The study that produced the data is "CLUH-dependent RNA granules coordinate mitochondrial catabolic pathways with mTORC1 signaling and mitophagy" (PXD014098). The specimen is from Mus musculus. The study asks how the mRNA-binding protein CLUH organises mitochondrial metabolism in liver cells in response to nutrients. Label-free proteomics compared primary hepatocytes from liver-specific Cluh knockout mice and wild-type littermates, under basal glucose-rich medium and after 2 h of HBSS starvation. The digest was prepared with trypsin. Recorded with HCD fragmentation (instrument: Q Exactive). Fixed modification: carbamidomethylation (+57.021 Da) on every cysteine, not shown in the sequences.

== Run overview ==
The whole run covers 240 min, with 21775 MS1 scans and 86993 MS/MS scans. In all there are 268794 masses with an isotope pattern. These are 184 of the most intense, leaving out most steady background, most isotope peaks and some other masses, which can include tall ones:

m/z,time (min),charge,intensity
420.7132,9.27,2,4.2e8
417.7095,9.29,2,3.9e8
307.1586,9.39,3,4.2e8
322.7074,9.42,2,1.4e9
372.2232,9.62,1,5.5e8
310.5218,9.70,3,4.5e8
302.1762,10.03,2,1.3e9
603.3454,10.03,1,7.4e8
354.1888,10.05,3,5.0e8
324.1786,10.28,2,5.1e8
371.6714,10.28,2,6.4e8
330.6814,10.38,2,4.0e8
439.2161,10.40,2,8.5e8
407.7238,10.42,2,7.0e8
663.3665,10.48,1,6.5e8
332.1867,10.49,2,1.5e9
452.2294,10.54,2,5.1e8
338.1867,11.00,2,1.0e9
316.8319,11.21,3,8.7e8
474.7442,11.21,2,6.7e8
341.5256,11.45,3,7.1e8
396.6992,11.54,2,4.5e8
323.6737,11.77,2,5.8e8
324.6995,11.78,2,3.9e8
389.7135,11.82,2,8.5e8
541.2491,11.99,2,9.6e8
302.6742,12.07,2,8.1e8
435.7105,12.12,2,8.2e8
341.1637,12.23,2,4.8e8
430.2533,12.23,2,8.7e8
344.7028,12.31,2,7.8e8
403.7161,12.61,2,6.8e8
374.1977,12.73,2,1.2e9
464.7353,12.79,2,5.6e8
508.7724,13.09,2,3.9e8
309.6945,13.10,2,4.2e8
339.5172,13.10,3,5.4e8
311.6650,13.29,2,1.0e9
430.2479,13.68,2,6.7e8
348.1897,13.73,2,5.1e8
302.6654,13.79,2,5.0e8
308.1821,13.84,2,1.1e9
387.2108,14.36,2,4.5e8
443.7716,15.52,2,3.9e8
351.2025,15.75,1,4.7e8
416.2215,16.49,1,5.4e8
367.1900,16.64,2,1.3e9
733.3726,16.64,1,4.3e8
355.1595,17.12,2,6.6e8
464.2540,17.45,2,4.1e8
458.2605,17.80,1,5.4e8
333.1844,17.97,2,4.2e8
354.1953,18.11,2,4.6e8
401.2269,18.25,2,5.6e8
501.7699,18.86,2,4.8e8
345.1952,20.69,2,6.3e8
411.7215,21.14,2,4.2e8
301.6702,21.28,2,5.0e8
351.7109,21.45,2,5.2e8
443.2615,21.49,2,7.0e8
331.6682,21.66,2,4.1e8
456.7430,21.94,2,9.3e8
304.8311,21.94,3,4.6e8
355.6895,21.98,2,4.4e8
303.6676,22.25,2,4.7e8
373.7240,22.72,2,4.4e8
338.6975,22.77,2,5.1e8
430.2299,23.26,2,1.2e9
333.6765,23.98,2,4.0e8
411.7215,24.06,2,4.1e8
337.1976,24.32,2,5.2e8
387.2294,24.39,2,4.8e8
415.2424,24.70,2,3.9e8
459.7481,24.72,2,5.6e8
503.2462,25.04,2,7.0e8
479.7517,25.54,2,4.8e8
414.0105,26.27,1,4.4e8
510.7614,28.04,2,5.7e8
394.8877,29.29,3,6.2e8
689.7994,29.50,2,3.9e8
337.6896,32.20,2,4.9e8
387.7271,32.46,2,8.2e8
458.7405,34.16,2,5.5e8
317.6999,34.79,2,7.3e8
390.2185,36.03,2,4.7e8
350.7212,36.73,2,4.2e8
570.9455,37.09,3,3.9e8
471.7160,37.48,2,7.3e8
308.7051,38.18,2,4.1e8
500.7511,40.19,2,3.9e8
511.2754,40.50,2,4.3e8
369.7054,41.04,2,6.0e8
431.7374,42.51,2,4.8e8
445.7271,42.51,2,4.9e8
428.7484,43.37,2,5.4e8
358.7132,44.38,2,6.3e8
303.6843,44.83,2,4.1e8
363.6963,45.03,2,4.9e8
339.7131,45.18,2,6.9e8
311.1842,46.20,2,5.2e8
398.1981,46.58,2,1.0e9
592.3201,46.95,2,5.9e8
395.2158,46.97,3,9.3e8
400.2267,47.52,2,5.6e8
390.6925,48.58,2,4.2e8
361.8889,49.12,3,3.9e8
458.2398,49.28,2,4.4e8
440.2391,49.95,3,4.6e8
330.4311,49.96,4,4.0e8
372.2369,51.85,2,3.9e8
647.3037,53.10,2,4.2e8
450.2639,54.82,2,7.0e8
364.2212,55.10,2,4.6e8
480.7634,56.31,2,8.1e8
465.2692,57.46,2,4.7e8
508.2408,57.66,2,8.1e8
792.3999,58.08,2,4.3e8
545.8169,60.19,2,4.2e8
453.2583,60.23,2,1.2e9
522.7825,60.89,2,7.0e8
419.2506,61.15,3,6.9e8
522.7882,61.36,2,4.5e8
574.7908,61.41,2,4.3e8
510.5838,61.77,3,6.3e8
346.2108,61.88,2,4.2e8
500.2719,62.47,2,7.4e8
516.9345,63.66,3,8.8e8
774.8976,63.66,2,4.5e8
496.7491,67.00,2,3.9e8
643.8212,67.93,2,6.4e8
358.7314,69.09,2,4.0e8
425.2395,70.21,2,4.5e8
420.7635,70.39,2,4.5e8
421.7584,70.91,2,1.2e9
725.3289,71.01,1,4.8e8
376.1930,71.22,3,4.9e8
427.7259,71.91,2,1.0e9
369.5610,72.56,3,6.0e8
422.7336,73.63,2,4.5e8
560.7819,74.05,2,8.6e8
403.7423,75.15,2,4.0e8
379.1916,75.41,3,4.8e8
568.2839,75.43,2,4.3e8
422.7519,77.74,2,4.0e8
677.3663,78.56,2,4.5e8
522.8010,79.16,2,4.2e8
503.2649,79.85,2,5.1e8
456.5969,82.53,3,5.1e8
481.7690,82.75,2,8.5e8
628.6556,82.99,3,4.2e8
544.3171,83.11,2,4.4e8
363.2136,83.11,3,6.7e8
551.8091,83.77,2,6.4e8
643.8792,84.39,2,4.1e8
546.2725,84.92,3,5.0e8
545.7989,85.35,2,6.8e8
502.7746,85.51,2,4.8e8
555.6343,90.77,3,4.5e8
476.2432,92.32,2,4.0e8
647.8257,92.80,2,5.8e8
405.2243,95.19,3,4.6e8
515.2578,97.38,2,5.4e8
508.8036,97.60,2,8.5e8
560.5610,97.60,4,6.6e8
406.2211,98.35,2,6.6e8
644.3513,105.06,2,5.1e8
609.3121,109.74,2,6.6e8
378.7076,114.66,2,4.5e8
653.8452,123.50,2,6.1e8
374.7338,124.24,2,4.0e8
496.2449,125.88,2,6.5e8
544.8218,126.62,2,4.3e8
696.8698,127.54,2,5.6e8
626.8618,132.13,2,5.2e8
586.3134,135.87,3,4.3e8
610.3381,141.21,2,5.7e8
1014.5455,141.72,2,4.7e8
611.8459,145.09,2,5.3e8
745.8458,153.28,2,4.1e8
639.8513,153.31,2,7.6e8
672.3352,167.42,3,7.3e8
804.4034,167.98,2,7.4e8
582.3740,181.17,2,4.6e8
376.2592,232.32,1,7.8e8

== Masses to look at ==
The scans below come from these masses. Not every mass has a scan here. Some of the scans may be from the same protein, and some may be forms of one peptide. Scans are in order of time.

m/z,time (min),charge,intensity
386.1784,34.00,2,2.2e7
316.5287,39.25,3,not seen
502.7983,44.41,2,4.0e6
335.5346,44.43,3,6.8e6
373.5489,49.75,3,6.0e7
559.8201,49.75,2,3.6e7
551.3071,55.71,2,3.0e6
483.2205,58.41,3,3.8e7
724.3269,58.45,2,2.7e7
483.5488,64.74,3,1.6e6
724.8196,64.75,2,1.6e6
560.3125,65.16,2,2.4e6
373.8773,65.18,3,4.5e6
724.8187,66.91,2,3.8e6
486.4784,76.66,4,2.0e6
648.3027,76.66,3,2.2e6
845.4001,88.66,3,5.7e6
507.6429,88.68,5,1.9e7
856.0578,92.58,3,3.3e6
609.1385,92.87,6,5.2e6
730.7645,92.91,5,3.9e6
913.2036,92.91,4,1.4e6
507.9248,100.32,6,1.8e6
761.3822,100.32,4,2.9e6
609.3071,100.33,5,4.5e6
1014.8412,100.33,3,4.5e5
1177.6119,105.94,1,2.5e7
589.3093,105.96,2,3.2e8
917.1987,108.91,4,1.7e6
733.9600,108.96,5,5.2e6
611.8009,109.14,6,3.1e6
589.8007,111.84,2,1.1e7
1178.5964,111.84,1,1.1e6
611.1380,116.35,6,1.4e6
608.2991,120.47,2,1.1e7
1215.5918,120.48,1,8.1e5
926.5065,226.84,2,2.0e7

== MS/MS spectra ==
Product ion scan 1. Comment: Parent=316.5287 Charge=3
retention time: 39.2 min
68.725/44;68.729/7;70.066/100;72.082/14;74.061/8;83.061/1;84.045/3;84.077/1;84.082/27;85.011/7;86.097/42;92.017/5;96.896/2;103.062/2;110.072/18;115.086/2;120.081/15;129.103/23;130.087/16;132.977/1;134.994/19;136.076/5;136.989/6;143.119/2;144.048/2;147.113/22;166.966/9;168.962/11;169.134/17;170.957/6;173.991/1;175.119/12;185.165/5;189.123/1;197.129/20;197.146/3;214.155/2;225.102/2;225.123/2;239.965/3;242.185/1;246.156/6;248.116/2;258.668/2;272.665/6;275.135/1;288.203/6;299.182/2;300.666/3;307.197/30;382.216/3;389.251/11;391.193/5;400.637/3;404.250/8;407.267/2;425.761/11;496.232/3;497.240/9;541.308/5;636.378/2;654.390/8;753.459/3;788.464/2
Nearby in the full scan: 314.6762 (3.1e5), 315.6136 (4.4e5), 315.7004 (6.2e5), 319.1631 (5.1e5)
Sequence: PPVIHSGIK
Certainty: confident, 99%
Source protein: Uricase (Uox, P25688)
Assignments: 70.066 -> P immonium, 86.097 -> L/I immonium, 84.082 -> K-NH3 immonium, 129.103 -> y1-H2O, 147.113 -> y1, 197.129 -> int. PV, 110.072 -> H immonium, 169.134 -> int. PV-CO, 130.087 -> y1-NH3, 72.082 -> V immonium, 389.251 -> b4-H2O, 425.761 -> y8 2+, 654.390 -> y6, 404.250 -> y4, 74.061 -> y1 2+, 272.665 -> b5 2+, 541.308 -> y5, 753.459 -> y7, 407.267 -> b4, 636.378 -> y6-H2O, 242.185 -> y2-H2O

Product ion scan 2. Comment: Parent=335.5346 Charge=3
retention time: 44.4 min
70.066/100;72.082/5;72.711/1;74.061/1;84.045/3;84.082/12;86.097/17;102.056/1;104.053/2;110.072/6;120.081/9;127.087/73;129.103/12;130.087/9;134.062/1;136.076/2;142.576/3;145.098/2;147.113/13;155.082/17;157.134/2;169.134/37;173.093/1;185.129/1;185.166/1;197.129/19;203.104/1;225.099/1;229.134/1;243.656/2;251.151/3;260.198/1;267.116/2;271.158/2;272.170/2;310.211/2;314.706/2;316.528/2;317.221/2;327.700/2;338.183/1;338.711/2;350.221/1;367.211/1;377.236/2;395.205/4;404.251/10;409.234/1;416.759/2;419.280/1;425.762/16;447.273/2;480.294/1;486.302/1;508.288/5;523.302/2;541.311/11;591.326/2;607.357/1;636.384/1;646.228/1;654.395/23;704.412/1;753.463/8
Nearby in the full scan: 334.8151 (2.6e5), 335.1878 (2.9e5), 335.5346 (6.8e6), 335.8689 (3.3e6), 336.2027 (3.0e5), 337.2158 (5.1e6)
Relative to scan 1, the neutral mass is about 57.02 Da heavier. Recurring here: scan 1's y1, y1 2+, y4, y5, y6, y7 and y8 2+.
Sequence: GPPVIHSGIK
Certainty: confident, 99%
Source protein: Uricase (Uox, P25688)
Assignments: 70.066 -> P immonium, 127.087 -> a2, 169.134 -> int. PV-CO, 654.395 -> y6, 197.129 -> int. PV, 155.082 -> b2, 86.097 -> L/I immonium, 425.762 -> y8 2+, 147.113 -> y1, 129.103 -> y1-H2O, 84.082 -> K-NH3 immonium, 541.311 -> y5, 404.251 -> y4, 130.087 -> y1-NH3, 753.463 -> y7, 110.072 -> H immonium, 72.082 -> V immonium, 395.205 -> int. IHSG, 251.151 -> int. IH, 591.326 -> int. PVIHSG, 317.221 -> y3, 327.700 -> y6 2+, 271.158 -> y5 2+, 377.236 -> y7 2+, 523.302 -> y5-H2O, 316.528 -> y9 3+, 416.759 -> y8-H2O 2+, 447.273 -> int. PVIH, 310.211 -> int. PVI, 636.384 -> y6-H2O, 260.198 -> y2, 225.099 -> int. HS, 74.061 -> y1 2+, 338.183 -> int. IHS, 350.221 -> int. VIH

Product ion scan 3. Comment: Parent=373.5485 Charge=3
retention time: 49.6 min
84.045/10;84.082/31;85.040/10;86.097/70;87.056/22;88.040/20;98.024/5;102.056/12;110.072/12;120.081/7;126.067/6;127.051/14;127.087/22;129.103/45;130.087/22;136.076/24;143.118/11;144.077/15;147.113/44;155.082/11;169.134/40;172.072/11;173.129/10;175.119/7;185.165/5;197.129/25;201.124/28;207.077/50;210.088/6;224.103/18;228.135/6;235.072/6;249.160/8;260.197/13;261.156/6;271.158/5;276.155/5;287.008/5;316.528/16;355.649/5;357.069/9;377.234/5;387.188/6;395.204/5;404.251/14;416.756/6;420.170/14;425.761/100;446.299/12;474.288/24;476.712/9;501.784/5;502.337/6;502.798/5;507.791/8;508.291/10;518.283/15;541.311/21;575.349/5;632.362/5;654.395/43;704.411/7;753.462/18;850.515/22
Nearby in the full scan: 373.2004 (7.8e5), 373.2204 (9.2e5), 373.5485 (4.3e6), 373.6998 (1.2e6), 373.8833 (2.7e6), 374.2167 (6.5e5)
Compared with scan 2, this peptide measures about 114.04 Da heavier. The peaks in common include that scan's y4, y5, y5 2+, y6, y7, y7 2+, y8 2+ and y9 3+.
Sequence: NGPPVIHSGIK
Certainty: confident, 99%
Source protein: Uricase (Uox, P25688)
Assignments: 425.761 -> y8 2+, 86.097 -> L/I immonium, 129.103 -> y1-H2O, 147.113 -> y1, 654.395 -> y6, 169.134 -> int. PV-CO, 84.082 -> K-NH3 immonium, 197.129 -> int. PV, 474.288 -> y9 2+, 87.056 -> a1, 130.087 -> y1-NH3, 127.087 -> int. GP-CO, 850.515 -> y8, 541.311 -> y5, 753.462 -> y7, 316.528 -> y9 3+, 144.077 -> a2, 404.251 -> y4, 260.197 -> y2, 110.072 -> H immonium, 155.082 -> int. GP, 172.072 -> b2, 416.756 -> y8-H2O 2+, 377.234 -> y7 2+, 395.204 -> int. IHSG, 502.798 -> y10 2+, 271.158 -> y5 2+

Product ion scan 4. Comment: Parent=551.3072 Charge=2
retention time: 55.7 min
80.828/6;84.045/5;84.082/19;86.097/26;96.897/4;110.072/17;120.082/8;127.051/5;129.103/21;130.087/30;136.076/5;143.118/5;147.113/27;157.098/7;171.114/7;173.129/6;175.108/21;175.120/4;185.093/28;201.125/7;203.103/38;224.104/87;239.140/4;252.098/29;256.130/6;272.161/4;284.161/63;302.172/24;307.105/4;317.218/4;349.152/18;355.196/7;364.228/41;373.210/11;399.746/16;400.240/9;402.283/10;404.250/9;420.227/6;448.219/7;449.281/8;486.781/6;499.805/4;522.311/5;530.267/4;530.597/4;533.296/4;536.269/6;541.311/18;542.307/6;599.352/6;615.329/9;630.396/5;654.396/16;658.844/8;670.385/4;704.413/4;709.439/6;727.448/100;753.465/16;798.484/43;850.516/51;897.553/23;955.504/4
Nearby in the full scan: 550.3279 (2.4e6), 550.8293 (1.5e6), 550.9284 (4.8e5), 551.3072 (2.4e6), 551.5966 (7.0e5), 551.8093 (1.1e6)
Compared with scan 3, the neutral mass is about 17.02 Da lighter. Recurring here: scan 3's y1, y4, y5, y6, y7 and y8.
Sequence: N[Ammonia-loss]GPPVIHSGIK
Certainty: leaning, 70%
Source protein: Uricase (Uox, P25688), if the peptide is right
Assignments: 224.104 -> a3, 850.516 -> y8, 130.087 -> y1-NH3, 252.098 -> b3, 147.113 -> y1, 86.097 -> L/I immonium, 129.103 -> y1-H2O, 84.082 -> K-NH3 immonium, 541.311 -> y5, 349.152 -> b4, 110.072 -> H immonium, 654.396 -> y6, 753.465 -> y7, 404.250 -> y4, 448.219 -> b5, 420.227 -> a5, 542.307 -> precursor-H2O 2+, 127.051 -> a2, 317.218 -> y3, 955.504 -> b10

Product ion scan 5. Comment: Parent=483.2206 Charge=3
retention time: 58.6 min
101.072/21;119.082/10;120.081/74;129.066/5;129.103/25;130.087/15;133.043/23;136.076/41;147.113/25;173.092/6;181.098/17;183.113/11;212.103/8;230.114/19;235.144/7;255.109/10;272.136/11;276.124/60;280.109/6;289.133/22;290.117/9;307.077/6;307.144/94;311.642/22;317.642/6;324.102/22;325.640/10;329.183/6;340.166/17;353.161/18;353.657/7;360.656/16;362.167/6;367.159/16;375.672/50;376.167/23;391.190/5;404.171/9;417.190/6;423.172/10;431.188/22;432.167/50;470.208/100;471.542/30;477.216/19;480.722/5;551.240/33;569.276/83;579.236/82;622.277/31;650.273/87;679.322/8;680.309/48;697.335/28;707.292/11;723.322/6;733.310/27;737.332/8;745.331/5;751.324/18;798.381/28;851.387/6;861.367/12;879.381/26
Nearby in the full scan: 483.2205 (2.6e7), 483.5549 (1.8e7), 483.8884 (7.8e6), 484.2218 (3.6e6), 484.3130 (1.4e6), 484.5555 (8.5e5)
Sequence: DRCFATQVYCK
Certainty: confident, 99%
Source protein: Uricase (Uox, P25688)
Assignments: 470.208 -> y3, 307.144 -> y2, 650.273 -> b5, 569.276 -> y4, 579.236 -> b4, 120.081 -> F immonium, 432.167 -> b3, 680.309 -> y5-NH3, 136.076 -> Y immonium, 551.240 -> a4, 622.277 -> a5, 798.381 -> y6, 697.335 -> y5, 733.310 -> b6-H2O, 879.381 -> b7, 147.113 -> y1, 129.103 -> y1-H2O, 376.167 -> b6 2+, 133.043 -> C(cam) immonium, 324.102 -> int. YC, 289.133 -> y2-H2O, 431.188 -> b7-H2O 2+, 101.072 -> Q immonium, 230.114 -> int. TQ, 477.216 -> precursor-H2O 3+, 751.324 -> b6, 367.159 -> b6-H2O 2+, 130.087 -> y1-NH3, 861.367 -> b7-H2O, 272.136 -> b2, 423.172 -> int. VYC, 255.109 -> b2-NH3, 325.640 -> b5 2+, 404.171 -> a3, 212.103 -> int. TQ-H2O, 851.387 -> a7, 329.183 -> int. TQV, 723.322 -> a6, 173.092 -> int. AT, 480.722 -> b8-H2O 2+

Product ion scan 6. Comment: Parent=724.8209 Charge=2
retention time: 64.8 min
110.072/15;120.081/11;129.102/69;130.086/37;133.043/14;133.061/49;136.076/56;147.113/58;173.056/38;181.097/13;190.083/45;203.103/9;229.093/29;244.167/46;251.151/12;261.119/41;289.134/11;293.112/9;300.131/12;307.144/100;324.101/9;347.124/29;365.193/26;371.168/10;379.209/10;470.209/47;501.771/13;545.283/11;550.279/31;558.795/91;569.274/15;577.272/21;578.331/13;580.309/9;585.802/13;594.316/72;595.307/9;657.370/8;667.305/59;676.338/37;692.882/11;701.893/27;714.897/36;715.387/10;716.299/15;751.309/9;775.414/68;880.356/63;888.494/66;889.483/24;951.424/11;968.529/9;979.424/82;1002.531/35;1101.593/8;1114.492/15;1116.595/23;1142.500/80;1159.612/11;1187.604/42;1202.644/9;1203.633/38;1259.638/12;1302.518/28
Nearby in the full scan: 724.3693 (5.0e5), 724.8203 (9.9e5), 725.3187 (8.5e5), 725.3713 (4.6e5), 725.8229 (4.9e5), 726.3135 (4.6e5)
Relative to scan 5, the neutral mass is about 0.99 Da heavier. Recurring here: scan 5's b6, y1, y2, y3 and y4. Moved by the same mass: that scan's b7 to 880.356.
Sequence: DRCFATQ[Deamidated]VYCK
Certainty: confident, 98%
Source protein: Uricase (Uox, P25688)
Assignments: 307.144 -> y2, 979.424 -> b8, 1142.500 -> b9, 129.102 -> y1-H2O, 880.356 -> b7, 667.305 -> y10 2+, 147.113 -> y1, 136.076 -> Y immonium, 470.209 -> y3, 130.086 -> y1-NH3, 1302.518 -> b10, 716.299 -> precursor-NH3 2+, 1114.492 -> a9, 569.274 -> y4, 133.043 -> C(cam) immonium, 289.134 -> y2-H2O, 120.081 -> F immonium, 751.309 -> b6

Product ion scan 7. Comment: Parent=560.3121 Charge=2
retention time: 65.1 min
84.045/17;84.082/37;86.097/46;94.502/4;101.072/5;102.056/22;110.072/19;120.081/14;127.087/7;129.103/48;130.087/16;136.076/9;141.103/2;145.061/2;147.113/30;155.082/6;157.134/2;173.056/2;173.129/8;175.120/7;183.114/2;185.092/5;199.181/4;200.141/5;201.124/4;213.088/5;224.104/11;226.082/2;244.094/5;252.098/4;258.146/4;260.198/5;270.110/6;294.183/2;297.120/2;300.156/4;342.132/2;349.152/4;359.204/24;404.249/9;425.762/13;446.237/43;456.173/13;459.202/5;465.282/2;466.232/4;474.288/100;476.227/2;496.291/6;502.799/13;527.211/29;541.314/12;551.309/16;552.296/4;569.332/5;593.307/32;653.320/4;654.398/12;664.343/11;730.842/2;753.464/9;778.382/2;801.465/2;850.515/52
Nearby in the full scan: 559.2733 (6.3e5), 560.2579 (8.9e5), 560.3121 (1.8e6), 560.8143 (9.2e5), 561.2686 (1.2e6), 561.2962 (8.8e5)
Compared with scan 3, the neutral mass is about 0.99 Da heavier. Recurring here: that scan's y4, y5, y6, y7, y8, y8 2+, y9 2+ and y10 2+. Moved by the same mass: that scan's b2 to 173.056.
Sequence: N[Deamidated]GPPVIHSGIK
Certainty: confident, 99%
Source protein: Uricase (Uox, P25688)
Assignments: 474.288 -> y9 2+, 850.515 -> y8, 129.103 -> y1-H2O, 86.097 -> L/I immonium, 84.082 -> K-NH3 immonium, 147.113 -> y1, 110.072 -> H immonium, 130.087 -> y1-NH3, 551.309 -> precursor-H2O 2+, 425.762 -> y8 2+, 502.799 -> y10 2+, 654.398 -> y6, 541.314 -> y5, 753.464 -> y7, 404.249 -> y4, 127.087 -> int. GP-CO, 270.110 -> b3, 155.082 -> int. GP, 260.198 -> y2, 466.232 -> b5, 258.146 -> int. SGI, 252.098 -> b3-H2O, 349.152 -> b4-H2O, 173.056 -> b2, 465.282 -> y9-H2O 2+, 294.183 -> int. PPV, 145.061 -> a2

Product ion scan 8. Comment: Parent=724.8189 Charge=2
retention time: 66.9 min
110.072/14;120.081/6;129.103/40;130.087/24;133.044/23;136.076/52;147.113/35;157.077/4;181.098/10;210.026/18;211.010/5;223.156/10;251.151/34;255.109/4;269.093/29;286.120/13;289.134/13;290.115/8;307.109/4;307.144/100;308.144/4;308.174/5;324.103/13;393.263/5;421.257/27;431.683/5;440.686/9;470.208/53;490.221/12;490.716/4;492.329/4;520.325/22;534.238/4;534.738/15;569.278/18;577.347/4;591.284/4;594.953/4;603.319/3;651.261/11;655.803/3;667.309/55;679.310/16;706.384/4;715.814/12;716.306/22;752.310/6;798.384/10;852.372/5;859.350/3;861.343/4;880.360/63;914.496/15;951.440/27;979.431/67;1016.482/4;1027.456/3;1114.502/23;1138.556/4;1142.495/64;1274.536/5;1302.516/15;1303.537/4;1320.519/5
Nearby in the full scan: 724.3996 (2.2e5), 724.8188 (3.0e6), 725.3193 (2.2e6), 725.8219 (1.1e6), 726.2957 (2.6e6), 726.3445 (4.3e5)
Sequence: no peptide assigned

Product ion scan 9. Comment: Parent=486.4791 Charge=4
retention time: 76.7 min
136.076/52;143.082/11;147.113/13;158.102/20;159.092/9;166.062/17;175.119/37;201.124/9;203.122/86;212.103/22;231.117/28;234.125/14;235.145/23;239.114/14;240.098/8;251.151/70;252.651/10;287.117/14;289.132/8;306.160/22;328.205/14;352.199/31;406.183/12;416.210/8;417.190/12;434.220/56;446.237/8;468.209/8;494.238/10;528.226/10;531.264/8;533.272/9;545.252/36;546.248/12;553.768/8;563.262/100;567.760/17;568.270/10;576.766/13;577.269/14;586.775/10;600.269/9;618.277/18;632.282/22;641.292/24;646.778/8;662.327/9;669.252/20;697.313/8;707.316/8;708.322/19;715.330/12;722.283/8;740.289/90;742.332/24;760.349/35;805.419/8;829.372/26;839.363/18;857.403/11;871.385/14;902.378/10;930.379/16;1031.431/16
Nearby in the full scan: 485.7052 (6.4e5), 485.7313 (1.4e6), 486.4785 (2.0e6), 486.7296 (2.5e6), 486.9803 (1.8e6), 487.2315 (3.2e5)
Sequence: IHTPTGTHFCEVEQMR
Certainty: confident, 99%
Source protein: Uricase (Uox, P25688)
Assignments: 563.262 -> y4, 251.151 -> b2, 434.220 -> y3, 175.119 -> y1, 545.252 -> y4-H2O, 352.199 -> b3, 641.292 -> b11 2+, 632.282 -> b11-H2O 2+, 306.160 -> y2, 618.277 -> y9 2+, 567.760 -> b10-H2O 2+, 577.269 -> b10 2+ 13C, 576.766 -> b10 2+, 417.190 -> y3-NH3, 494.238 -> int. PTGTH, 662.327 -> y5, 416.210 -> y3-H2O, 289.132 -> y2-NH3

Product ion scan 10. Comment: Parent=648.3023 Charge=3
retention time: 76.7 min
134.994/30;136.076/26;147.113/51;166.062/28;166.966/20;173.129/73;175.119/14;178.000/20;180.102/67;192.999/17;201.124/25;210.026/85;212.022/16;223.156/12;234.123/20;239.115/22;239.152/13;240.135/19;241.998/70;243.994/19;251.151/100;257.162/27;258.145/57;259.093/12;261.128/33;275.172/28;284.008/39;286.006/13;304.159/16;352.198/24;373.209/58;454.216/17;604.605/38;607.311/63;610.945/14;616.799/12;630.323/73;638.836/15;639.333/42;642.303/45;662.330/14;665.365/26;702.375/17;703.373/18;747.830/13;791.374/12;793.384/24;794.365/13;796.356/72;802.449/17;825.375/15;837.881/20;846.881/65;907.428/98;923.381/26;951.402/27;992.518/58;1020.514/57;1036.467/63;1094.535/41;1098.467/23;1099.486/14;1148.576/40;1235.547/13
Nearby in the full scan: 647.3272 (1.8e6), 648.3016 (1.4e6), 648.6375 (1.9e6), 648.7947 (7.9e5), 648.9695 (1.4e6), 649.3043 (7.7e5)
Same neutral mass as scan 9, in a different charge state and at about the same time. Recurring here: that scan's b2, b3, y1 and y5.
Sequence: IHTPTGTHFCEVEQMR
Certainty: confident, 99%
Source protein: Uricase (Uox, P25688)
Assignments: 251.151 -> b2, 796.356 -> y13 2+, 846.881 -> y14 2+, 642.303 -> precursor-H2O 3+, 951.402 -> y7, 352.198 -> b3, 1098.467 -> y8, 837.881 -> y14-H2O 2+, 304.159 -> b6 2+, 662.330 -> y5, 175.119 -> y1, 747.830 -> y12 2+, 1235.547 -> y9, 223.156 -> a2, 791.374 -> y6

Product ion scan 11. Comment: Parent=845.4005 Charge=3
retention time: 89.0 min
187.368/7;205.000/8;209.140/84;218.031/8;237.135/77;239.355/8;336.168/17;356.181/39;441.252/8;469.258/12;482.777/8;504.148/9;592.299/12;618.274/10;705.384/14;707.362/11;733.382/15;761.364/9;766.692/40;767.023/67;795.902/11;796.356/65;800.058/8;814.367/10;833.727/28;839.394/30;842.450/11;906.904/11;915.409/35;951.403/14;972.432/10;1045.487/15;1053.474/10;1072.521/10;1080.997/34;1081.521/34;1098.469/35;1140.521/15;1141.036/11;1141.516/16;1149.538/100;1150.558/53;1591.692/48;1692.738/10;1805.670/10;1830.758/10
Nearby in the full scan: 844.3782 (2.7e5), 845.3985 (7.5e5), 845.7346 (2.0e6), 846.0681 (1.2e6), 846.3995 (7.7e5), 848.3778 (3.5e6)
Against scan 10, this peptide measures about 591.29 Da heavier. Shared peaks include scan 10's y7, y8 and y13 2+. Shifted by that mass: scan 10's b2 to 842.450 (b7 here).
Sequence: HVHAFIHTPTGTHFCEVEQMR
Certainty: confident, 99%
Source protein: Uricase (Uox, P25688)
Assignments: 1149.538 -> y19 2+, 209.140 -> a2, 237.135 -> b2, 767.023 -> y19 3+ 13C, 796.356 -> y13 2+, 1591.692 -> y13, 766.692 -> y19 3+, 356.181 -> b3-H2O, 1098.469 -> y8, 915.409 -> y15 2+, 1080.997 -> y18 2+, 839.394 -> precursor-H2O 3+, 336.168 -> int. HTP, 1045.487 -> y17 2+, 1140.521 -> y19-H2O 2+, 705.384 -> b6, 951.403 -> y7, 469.258 -> int. HAFI, 592.299 -> b5, 1141.036 -> y19-NH3 2+, 906.904 -> y15-NH3 2+, 842.450 -> b7, 618.274 -> y9 2+, 1692.738 -> y14

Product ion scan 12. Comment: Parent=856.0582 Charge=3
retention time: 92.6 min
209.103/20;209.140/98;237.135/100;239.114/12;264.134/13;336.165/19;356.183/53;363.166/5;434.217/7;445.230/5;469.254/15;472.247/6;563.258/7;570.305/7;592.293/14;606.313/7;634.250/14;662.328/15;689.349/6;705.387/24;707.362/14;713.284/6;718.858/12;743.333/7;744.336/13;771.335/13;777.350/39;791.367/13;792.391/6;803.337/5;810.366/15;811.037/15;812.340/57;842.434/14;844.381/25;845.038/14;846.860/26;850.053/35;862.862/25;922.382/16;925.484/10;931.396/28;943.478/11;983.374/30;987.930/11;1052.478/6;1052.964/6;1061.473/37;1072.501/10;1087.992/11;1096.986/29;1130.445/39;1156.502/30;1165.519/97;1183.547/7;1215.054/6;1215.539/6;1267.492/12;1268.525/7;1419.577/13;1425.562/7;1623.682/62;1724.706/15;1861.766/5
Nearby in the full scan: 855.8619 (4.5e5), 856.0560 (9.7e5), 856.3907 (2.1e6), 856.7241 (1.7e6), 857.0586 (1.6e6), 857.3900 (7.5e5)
Sequence: unassigned

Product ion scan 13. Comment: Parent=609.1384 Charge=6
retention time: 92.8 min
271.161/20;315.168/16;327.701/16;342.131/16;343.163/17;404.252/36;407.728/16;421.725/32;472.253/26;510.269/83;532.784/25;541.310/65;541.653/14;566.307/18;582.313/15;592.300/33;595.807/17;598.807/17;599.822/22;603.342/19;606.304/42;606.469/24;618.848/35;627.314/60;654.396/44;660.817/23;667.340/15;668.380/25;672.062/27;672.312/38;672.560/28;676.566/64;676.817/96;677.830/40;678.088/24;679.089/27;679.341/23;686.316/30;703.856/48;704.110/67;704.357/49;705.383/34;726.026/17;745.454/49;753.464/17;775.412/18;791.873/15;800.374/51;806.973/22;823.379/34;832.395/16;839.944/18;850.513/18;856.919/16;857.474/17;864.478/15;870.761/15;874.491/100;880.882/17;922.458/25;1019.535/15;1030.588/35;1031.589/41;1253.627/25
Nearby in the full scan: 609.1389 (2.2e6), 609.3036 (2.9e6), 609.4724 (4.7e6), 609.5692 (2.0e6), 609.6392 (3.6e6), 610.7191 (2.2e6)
Relative to scan 3, this peptide measures about 2531.16 Da heavier. The peaks in common include that scan's y4, y5, y5 2+, y6, y7 and y8.
Sequence: HVHAFIHTPTGTHFCEVEQM[Oxidation]RNGPPVIHSGIK
Certainty: fairly confident, 90%
Source protein: Uricase (Uox, P25688)
Assignments: 541.310 -> y5, 654.396 -> y6, 606.304 -> precursor-NH3 6+, 404.252 -> y4, 705.383 -> b6, 592.300 -> b5, 421.725 -> b7 2+, 472.253 -> b8 2+, 606.469 -> precursor-NH3 6+ 13C, 271.161 -> y5 2+, 839.944 -> y15 2+, 775.412 -> y14 2+, 850.513 -> y8, 753.464 -> y7, 315.168 -> b8 3+, 327.701 -> y6 2+, 870.761 -> y23 3+

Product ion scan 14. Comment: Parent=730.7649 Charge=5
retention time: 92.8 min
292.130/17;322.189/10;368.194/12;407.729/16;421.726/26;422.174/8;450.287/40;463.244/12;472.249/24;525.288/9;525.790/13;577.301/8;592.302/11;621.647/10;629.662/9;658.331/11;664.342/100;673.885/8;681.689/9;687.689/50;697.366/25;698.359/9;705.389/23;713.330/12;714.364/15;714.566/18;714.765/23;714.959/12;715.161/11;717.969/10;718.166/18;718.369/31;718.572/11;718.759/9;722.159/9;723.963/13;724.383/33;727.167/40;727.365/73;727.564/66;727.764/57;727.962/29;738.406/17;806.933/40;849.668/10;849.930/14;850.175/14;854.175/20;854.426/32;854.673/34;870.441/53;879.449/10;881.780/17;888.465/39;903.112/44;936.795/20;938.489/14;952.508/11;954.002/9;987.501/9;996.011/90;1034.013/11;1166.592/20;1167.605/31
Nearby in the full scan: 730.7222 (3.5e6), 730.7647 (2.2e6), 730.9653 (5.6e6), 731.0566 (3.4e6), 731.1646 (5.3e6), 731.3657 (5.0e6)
Same neutral mass as scan 13, at another charge and at about the same time. Recurring here: that scan's b5, b6, b7 2+ and b8 2+.
Sequence: HVHAFIHTPTGTHFCEVEQM[Oxidation]RNGPPVIHSGIK
Certainty: tentative, 60%
Source protein: Uricase (Uox, P25688), if the peptide is right
Assignments: 727.365 -> precursor-NH3 5+, 727.564 -> precursor-NH3 5+ 13C, 727.764 -> precursor-NH3 5+ 13C2, 903.112 -> y24 3+, 727.167 -> precursor-H2O 5+, 718.369 -> precursor-CH4SO 5+ 13C2, 727.962 -> precursor-NH3 5+ 13C3, 421.726 -> b7 2+, 472.249 -> b8 2+, 705.389 -> b6, 936.795 -> y25 3+, 718.166 -> precursor-CH4SO 5+ 13C, 463.244 -> b8-H2O 2+, 718.572 -> precursor-CH4SO 5+ 13C3, 1034.013 -> y18 2+, 592.302 -> b5, 717.969 -> precursor-CH4SO 5+, 954.002 -> y17 2+

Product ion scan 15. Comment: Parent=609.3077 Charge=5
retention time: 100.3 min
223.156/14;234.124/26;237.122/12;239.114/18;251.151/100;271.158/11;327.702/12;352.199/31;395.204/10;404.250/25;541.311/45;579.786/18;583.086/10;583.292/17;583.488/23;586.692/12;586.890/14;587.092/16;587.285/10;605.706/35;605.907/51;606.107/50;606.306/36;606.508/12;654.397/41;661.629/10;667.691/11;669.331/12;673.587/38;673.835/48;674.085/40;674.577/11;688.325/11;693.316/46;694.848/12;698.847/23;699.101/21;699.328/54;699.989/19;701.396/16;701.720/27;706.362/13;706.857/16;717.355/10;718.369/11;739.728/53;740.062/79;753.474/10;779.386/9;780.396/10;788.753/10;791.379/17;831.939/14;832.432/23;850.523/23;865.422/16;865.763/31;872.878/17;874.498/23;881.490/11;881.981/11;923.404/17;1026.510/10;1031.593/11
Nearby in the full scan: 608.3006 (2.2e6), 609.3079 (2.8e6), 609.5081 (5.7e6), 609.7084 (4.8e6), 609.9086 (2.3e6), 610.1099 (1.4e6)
Relative to scan 3, the neutral mass is about 1923.88 Da heavier. Recurring here: scan 3's y4, y5, y5 2+, y6, y7 and y8.
Sequence: IHTPTGTHFCEVEQMRNGPPVIHSGIK
Certainty: fairly confident, 90%
Source protein: Uricase (Uox, P25688)
Assignments: 251.151 -> b2, 699.328 -> b18 3+, 605.907 -> precursor-NH3 5+, 606.107 -> precursor-NH3 5+ 13C, 541.311 -> y5, 654.397 -> y6, 606.306 -> precursor-NH3 5+ 13C2, 605.706 -> precursor-H2O 5+, 352.199 -> b3, 865.763 -> y23 3+ 13C, 404.250 -> y4, 850.523 -> y8, 865.422 -> y23 3+, 587.092 -> y26 5+ 13C2, 586.890 -> y26 5+ 13C, 223.156 -> a2, 831.939 -> y15 2+, 606.508 -> precursor-NH3 5+ 13C3, 586.692 -> y26 5+, 327.702 -> y6 2+, 881.490 -> y16 2+, 271.158 -> y5 2+, 395.204 -> int. IHSG, 753.474 -> y7

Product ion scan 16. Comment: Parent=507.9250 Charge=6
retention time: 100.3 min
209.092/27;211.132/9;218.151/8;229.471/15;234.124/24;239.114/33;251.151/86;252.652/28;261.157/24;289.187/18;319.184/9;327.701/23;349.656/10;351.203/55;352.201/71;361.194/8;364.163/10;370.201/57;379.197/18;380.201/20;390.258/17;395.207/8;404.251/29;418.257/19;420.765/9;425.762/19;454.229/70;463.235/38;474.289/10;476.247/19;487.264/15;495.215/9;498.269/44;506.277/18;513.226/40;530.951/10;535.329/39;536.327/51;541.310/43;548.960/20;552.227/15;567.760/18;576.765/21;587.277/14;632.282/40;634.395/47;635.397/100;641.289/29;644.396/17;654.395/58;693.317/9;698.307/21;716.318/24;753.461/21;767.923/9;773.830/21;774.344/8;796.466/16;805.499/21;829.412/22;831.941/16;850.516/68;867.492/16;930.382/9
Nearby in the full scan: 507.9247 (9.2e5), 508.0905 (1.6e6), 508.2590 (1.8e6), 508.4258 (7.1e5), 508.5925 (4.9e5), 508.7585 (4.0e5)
Same neutral mass as scan 15, in a different charge state and at about the same time. Recurring here: that scan's b3, y4, y5, y6, y6 2+, y7, y8 and y15 2+.
Sequence: IHTPTGTHFCEVEQMRNGPPVIHSGIK
Certainty: fairly confident, 90%
Source protein: Uricase (Uox, P25688)
Assignments: 251.151 -> b2, 352.201 -> b3, 850.516 -> y8, 654.395 -> y6, 351.203 -> int. GPPV, 541.310 -> y5, 632.282 -> b11-H2O 2+, 404.251 -> y4, 641.289 -> b11 2+, 327.701 -> y6 2+, 753.461 -> y7, 576.765 -> b10 2+, 425.762 -> y8 2+, 567.760 -> b10-H2O 2+, 831.941 -> y15 2+, 474.289 -> y9 2+, 319.184 -> y6-NH3 2+, 395.207 -> int. IHSG

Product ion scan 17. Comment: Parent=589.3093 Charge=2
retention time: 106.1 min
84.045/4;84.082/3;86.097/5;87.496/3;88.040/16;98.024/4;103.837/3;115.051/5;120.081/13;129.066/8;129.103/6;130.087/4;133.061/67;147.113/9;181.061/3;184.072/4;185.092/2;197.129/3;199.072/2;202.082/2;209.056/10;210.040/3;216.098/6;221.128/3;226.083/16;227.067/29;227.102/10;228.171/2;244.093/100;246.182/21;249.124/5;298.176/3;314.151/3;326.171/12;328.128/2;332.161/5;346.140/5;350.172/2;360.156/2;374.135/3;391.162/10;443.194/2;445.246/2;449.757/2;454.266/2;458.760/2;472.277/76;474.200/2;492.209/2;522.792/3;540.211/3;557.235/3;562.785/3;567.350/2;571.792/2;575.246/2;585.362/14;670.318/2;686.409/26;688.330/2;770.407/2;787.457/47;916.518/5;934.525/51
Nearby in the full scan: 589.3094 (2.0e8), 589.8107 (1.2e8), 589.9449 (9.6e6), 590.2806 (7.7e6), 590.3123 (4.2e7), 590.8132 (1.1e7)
Sequence: DQFTTLPEVK
Certainty: confident, 99%
Source protein: Uricase (Uox, P25688)
Assignments: 244.093 -> b2, 472.277 -> y4, 934.525 -> y8, 787.457 -> y7, 227.067 -> b2-NH3, 686.409 -> y6, 246.182 -> y2, 226.083 -> b2-H2O, 88.040 -> a1, 585.362 -> y5, 120.081 -> F immonium, 326.171 -> int. PEV, 227.102 -> int. PE, 391.162 -> b3, 147.113 -> y1, 216.098 -> a2, 129.103 -> y1-H2O, 86.097 -> L/I immonium, 332.161 -> int. FTT-H2O, 249.124 -> int. FT, 916.518 -> y8-H2O, 84.045 -> E-H2O immonium, 130.087 -> y1-NH3, 84.082 -> K-NH3 immonium, 374.135 -> b3-NH3, 221.128 -> int. FT-CO, 522.792 -> y9-H2O 2+, 454.266 -> y4-H2O, 575.246 -> b5-H2O, 350.172 -> int. FTT, 492.209 -> b4, 228.171 -> y2-H2O, 688.330 -> b6-H2O, 474.200 -> b4-H2O, 567.350 -> y5-H2O, 458.760 -> y8-H2O 2+

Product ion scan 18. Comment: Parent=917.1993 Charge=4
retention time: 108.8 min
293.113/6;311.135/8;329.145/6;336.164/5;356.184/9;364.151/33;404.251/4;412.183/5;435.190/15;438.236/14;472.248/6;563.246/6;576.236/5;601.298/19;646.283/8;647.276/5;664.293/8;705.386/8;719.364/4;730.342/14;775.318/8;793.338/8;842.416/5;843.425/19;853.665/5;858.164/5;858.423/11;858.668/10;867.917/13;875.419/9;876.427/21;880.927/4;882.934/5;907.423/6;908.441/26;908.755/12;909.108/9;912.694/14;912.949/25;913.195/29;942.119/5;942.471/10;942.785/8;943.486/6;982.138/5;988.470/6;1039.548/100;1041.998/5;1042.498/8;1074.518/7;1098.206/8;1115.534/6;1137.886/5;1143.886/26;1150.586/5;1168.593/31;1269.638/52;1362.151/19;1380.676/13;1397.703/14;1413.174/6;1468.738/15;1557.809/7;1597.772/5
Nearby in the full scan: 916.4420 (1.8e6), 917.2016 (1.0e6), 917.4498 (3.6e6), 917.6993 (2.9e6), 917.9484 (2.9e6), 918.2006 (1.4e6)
Sequence: HVHAFIHTPTGTHFCEVEQM[Dioxidation]RNGPPVIHSGIK
Certainty: doubtful, 35%
Source protein: Uricase (Uox, P25688), if the peptide is right
Assignments: 913.195 -> precursor-NH3 4+ 13C, 908.441 -> y24 3+, 1143.886 -> y30 3+, 912.949 -> precursor-NH3 4+, 1362.151 -> y24 2+, 912.694 -> precursor-H2O 4+, 356.184 -> b3-H2O, 1098.206 -> y29 3+, 705.386 -> b6, 1042.498 -> b27 3+, 1074.518 -> y28 3+, 472.248 -> b8 2+, 943.486 -> b8, 1115.534 -> y19 2+, 882.934 -> y31 4+, 336.164 -> int. HTP, 842.416 -> y22 3+, 858.164 -> y30 4+, 1041.998 -> y18 2+, 942.119 -> y25 3+, 404.251 -> y4

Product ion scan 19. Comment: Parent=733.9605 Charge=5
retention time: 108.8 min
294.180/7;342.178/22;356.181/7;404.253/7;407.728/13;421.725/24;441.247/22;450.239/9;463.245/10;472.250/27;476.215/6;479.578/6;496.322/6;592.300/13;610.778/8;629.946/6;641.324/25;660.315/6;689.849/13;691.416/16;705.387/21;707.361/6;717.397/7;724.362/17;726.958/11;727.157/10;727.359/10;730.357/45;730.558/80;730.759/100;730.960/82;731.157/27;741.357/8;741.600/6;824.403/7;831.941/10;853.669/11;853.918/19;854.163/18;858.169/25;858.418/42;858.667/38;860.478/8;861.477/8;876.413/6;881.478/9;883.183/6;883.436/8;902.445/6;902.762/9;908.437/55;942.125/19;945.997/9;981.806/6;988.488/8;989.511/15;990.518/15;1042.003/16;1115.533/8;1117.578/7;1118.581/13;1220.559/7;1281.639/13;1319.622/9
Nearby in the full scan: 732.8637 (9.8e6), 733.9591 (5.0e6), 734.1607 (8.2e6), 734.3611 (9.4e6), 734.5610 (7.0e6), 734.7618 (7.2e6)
Sequence: not identified

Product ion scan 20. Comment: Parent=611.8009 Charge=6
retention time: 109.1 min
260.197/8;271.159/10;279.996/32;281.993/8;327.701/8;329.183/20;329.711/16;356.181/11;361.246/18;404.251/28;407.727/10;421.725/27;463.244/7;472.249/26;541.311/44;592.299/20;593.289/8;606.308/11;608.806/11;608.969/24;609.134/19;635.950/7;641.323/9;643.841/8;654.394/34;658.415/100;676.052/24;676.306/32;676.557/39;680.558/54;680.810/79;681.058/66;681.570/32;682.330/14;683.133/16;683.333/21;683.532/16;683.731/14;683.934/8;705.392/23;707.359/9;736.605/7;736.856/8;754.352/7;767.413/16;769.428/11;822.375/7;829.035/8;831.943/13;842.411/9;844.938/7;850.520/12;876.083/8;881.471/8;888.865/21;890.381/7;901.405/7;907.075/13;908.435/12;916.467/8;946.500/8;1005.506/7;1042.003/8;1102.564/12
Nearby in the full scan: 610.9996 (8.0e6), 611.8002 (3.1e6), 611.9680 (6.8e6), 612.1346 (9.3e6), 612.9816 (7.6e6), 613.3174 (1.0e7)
Sequence: unassigned

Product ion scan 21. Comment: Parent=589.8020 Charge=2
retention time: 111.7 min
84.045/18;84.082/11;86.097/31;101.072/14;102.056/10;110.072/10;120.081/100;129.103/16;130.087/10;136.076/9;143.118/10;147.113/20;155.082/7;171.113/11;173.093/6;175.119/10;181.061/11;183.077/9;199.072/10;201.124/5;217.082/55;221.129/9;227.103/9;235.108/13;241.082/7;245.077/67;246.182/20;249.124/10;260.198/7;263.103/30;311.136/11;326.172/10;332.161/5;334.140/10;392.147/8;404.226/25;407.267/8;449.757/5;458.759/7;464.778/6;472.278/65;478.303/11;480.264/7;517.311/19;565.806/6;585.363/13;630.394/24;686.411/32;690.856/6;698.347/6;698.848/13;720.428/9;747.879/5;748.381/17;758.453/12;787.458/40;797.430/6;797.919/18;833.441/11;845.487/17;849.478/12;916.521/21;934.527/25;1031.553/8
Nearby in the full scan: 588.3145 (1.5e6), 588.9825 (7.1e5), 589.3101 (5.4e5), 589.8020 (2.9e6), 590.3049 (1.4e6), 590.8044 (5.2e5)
Relative to scan 17, the neutral mass is about 0.99 Da heavier. Recurring here: scan 17's y1, y2, y4, y5, y6, y7 and y8. Moved by the same mass: scan 17's b2 to 245.077, b3 to 392.147.
Sequence: DQ[Deamidated]FTTLPEVK
Certainty: confident, 98%
Source protein: Uricase (Uox, P25688)
Assignments: 120.081 -> F immonium, 245.077 -> b2, 472.278 -> y4, 217.082 -> a2, 787.458 -> y7, 686.411 -> y6, 86.097 -> L/I immonium, 934.527 -> y8, 916.521 -> y8-H2O, 147.113 -> y1, 246.182 -> y2, 84.045 -> E-H2O immonium, 129.103 -> y1-H2O, 585.363 -> y5, 84.082 -> K-NH3 immonium, 130.087 -> y1-NH3, 249.124 -> int. FT, 326.172 -> int. PEV, 102.056 -> E immonium, 221.129 -> int. FT-CO, 227.103 -> int. PE, 392.147 -> b3, 458.759 -> y8-H2O 2+

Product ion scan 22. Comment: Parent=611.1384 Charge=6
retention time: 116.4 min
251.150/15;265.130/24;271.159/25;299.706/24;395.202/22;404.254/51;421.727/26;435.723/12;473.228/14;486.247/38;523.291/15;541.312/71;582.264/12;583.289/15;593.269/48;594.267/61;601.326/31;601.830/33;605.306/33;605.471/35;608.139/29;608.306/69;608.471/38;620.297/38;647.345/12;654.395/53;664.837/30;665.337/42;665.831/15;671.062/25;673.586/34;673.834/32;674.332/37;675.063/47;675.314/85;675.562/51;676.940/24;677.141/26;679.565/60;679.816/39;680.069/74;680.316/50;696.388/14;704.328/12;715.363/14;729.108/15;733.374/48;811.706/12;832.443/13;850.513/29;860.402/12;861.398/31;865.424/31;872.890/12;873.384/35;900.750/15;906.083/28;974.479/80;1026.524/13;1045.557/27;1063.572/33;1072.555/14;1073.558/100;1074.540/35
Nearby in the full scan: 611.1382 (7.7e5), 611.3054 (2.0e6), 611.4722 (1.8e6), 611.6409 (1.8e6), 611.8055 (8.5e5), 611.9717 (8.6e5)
Sequence: [Formyl]-HVHAFIHTPTGTHFCEVEQMRNGPPVIHSGIK
Certainty: tentative, 40%
Source protein: Uricase (Uox, P25688), if the peptide is right
Assignments: 541.312 -> y5, 608.306 -> precursor-NH3 6+, 654.395 -> y6, 404.254 -> y4, 733.374 -> b6, 608.471 -> precursor-NH3 6+ 13C, 620.297 -> b5, 486.247 -> b8 2+, 865.424 -> y23 3+, 850.513 -> y8, 608.139 -> precursor-H2O 6+, 271.159 -> y5 2+, 265.130 -> b2, 395.202 -> int. IHSG, 523.291 -> y5-H2O, 473.228 -> b4, 715.363 -> b6-H2O, 435.723 -> b7 2+

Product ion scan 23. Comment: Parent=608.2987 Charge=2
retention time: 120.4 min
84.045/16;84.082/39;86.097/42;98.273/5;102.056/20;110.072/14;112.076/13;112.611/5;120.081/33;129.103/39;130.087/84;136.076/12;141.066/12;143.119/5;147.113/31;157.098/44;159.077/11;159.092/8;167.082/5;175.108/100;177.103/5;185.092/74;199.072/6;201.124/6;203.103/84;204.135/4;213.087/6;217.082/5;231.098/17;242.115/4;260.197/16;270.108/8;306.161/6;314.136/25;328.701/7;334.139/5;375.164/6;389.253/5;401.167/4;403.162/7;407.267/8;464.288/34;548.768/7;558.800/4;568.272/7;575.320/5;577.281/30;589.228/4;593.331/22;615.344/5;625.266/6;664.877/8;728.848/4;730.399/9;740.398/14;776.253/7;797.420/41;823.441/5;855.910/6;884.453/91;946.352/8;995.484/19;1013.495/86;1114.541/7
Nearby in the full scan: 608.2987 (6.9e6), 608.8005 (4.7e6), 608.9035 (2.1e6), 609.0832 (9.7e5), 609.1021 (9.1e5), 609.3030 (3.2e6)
Sequence: TTQ[Deamidated]SGFEGFLK
Certainty: confident, 99%
Source protein: Uricase (Uox, P25688)
Assignments: 175.108 -> a2, 884.453 -> y8, 1013.495 -> y9, 203.103 -> b2, 130.087 -> y1-NH3, 185.092 -> b2-H2O, 86.097 -> L/I immonium, 797.420 -> y7, 129.103 -> y1-H2O, 84.082 -> K-NH3 immonium, 464.288 -> y4, 120.081 -> F immonium, 147.113 -> y1, 314.136 -> b3-H2O, 593.331 -> y5, 102.056 -> E immonium, 995.484 -> y9-H2O, 231.098 -> int. TQ[Deamidated], 260.197 -> y2, 84.045 -> E-H2O immonium, 740.398 -> y6, 407.267 -> y3, 1114.541 -> y10, 548.768 -> y10-H2O 2+, 213.087 -> int. TQ[Deamidated]-H2O, 199.072 -> int. Q[Deamidated]S-H2O, 217.082 -> int. Q[Deamidated]S, 334.139 -> int. GFE, 575.320 -> y5-H2O, 389.253 -> y3-H2O, 401.167 -> b4-H2O

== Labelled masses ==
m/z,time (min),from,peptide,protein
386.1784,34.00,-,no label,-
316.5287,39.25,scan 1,PPVIHSGIK,Uox
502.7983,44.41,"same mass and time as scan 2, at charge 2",GPPVIHSGIK,Uox
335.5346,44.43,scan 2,GPPVIHSGIK,Uox
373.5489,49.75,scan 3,NGPPVIHSGIK,Uox
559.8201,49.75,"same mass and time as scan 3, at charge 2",NGPPVIHSGIK,Uox
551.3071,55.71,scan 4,N[Ammonia-loss]GPPVIHSGIK (uncertain),"Uox, if the peptide is right"
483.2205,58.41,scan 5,DRCFATQVYCK,Uox
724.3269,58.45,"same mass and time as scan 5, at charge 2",DRCFATQVYCK,Uox
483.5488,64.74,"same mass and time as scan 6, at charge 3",DRCFATQ[Deamidated]VYCK,Uox
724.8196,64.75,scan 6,DRCFATQ[Deamidated]VYCK,Uox
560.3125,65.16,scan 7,N[Deamidated]GPPVIHSGIK,Uox
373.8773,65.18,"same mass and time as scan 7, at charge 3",N[Deamidated]GPPVIHSGIK,Uox
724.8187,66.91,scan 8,no label,-
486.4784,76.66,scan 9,IHTPTGTHFCEVEQMR,Uox
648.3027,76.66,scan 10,IHTPTGTHFCEVEQMR,Uox
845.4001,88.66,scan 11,HVHAFIHTPTGTHFCEVEQMR,Uox
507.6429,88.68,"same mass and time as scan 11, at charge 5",HVHAFIHTPTGTHFCEVEQMR,Uox
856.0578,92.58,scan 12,no label,-
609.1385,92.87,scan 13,HVHAFIHTPTGTHFCEVEQM[Oxidation]RNGPPVIHSGIK,Uox
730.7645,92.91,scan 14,HVHAFIHTPTGTHFCEVEQM[Oxidation]RNGPPVIHSGIK (uncertain),"Uox, if the peptide is right"
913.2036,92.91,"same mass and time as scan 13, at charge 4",HVHAFIHTPTGTHFCEVEQM[Oxidation]RNGPPVIHSGIK,Uox
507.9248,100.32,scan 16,IHTPTGTHFCEVEQMRNGPPVIHSGIK,Uox
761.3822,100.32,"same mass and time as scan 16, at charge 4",IHTPTGTHFCEVEQMRNGPPVIHSGIK,Uox
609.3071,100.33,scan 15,IHTPTGTHFCEVEQMRNGPPVIHSGIK,Uox
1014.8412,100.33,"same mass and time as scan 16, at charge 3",IHTPTGTHFCEVEQMRNGPPVIHSGIK,Uox
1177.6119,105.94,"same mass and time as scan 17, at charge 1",DQFTTLPEVK,Uox
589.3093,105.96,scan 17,DQFTTLPEVK,Uox
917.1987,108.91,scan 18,HVHAFIHTPTGTHFCEVEQM[Dioxidation]RNGPPVIHSGIK (only a guess),"Uox, if the peptide is right"
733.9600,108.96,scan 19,no label,-
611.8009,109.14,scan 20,no label,-
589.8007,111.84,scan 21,DQ[Deamidated]FTTLPEVK,Uox
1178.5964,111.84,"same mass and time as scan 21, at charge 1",DQ[Deamidated]FTTLPEVK,Uox
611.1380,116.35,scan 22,[Formyl]-HVHAFIHTPTGTHFCEVEQMRNGPPVIHSGIK (only a guess),"Uox, if the peptide is right"
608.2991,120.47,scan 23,TTQ[Deamidated]SGFEGFLK,Uox
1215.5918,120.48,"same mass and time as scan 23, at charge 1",TTQ[Deamidated]SGFEGFLK,Uox
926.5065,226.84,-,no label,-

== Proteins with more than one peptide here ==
- Scans 1, 2, 3, 5, 6, 7, 9, 10, 11, 13, 15, 16, 17, 21 and 23: 10 peptides of Uricase (Uox, P25688). These scans cover residues 127-158 and 165-196 of its 303 residues. Scans 4, 14, 18 and 22 may belong here too.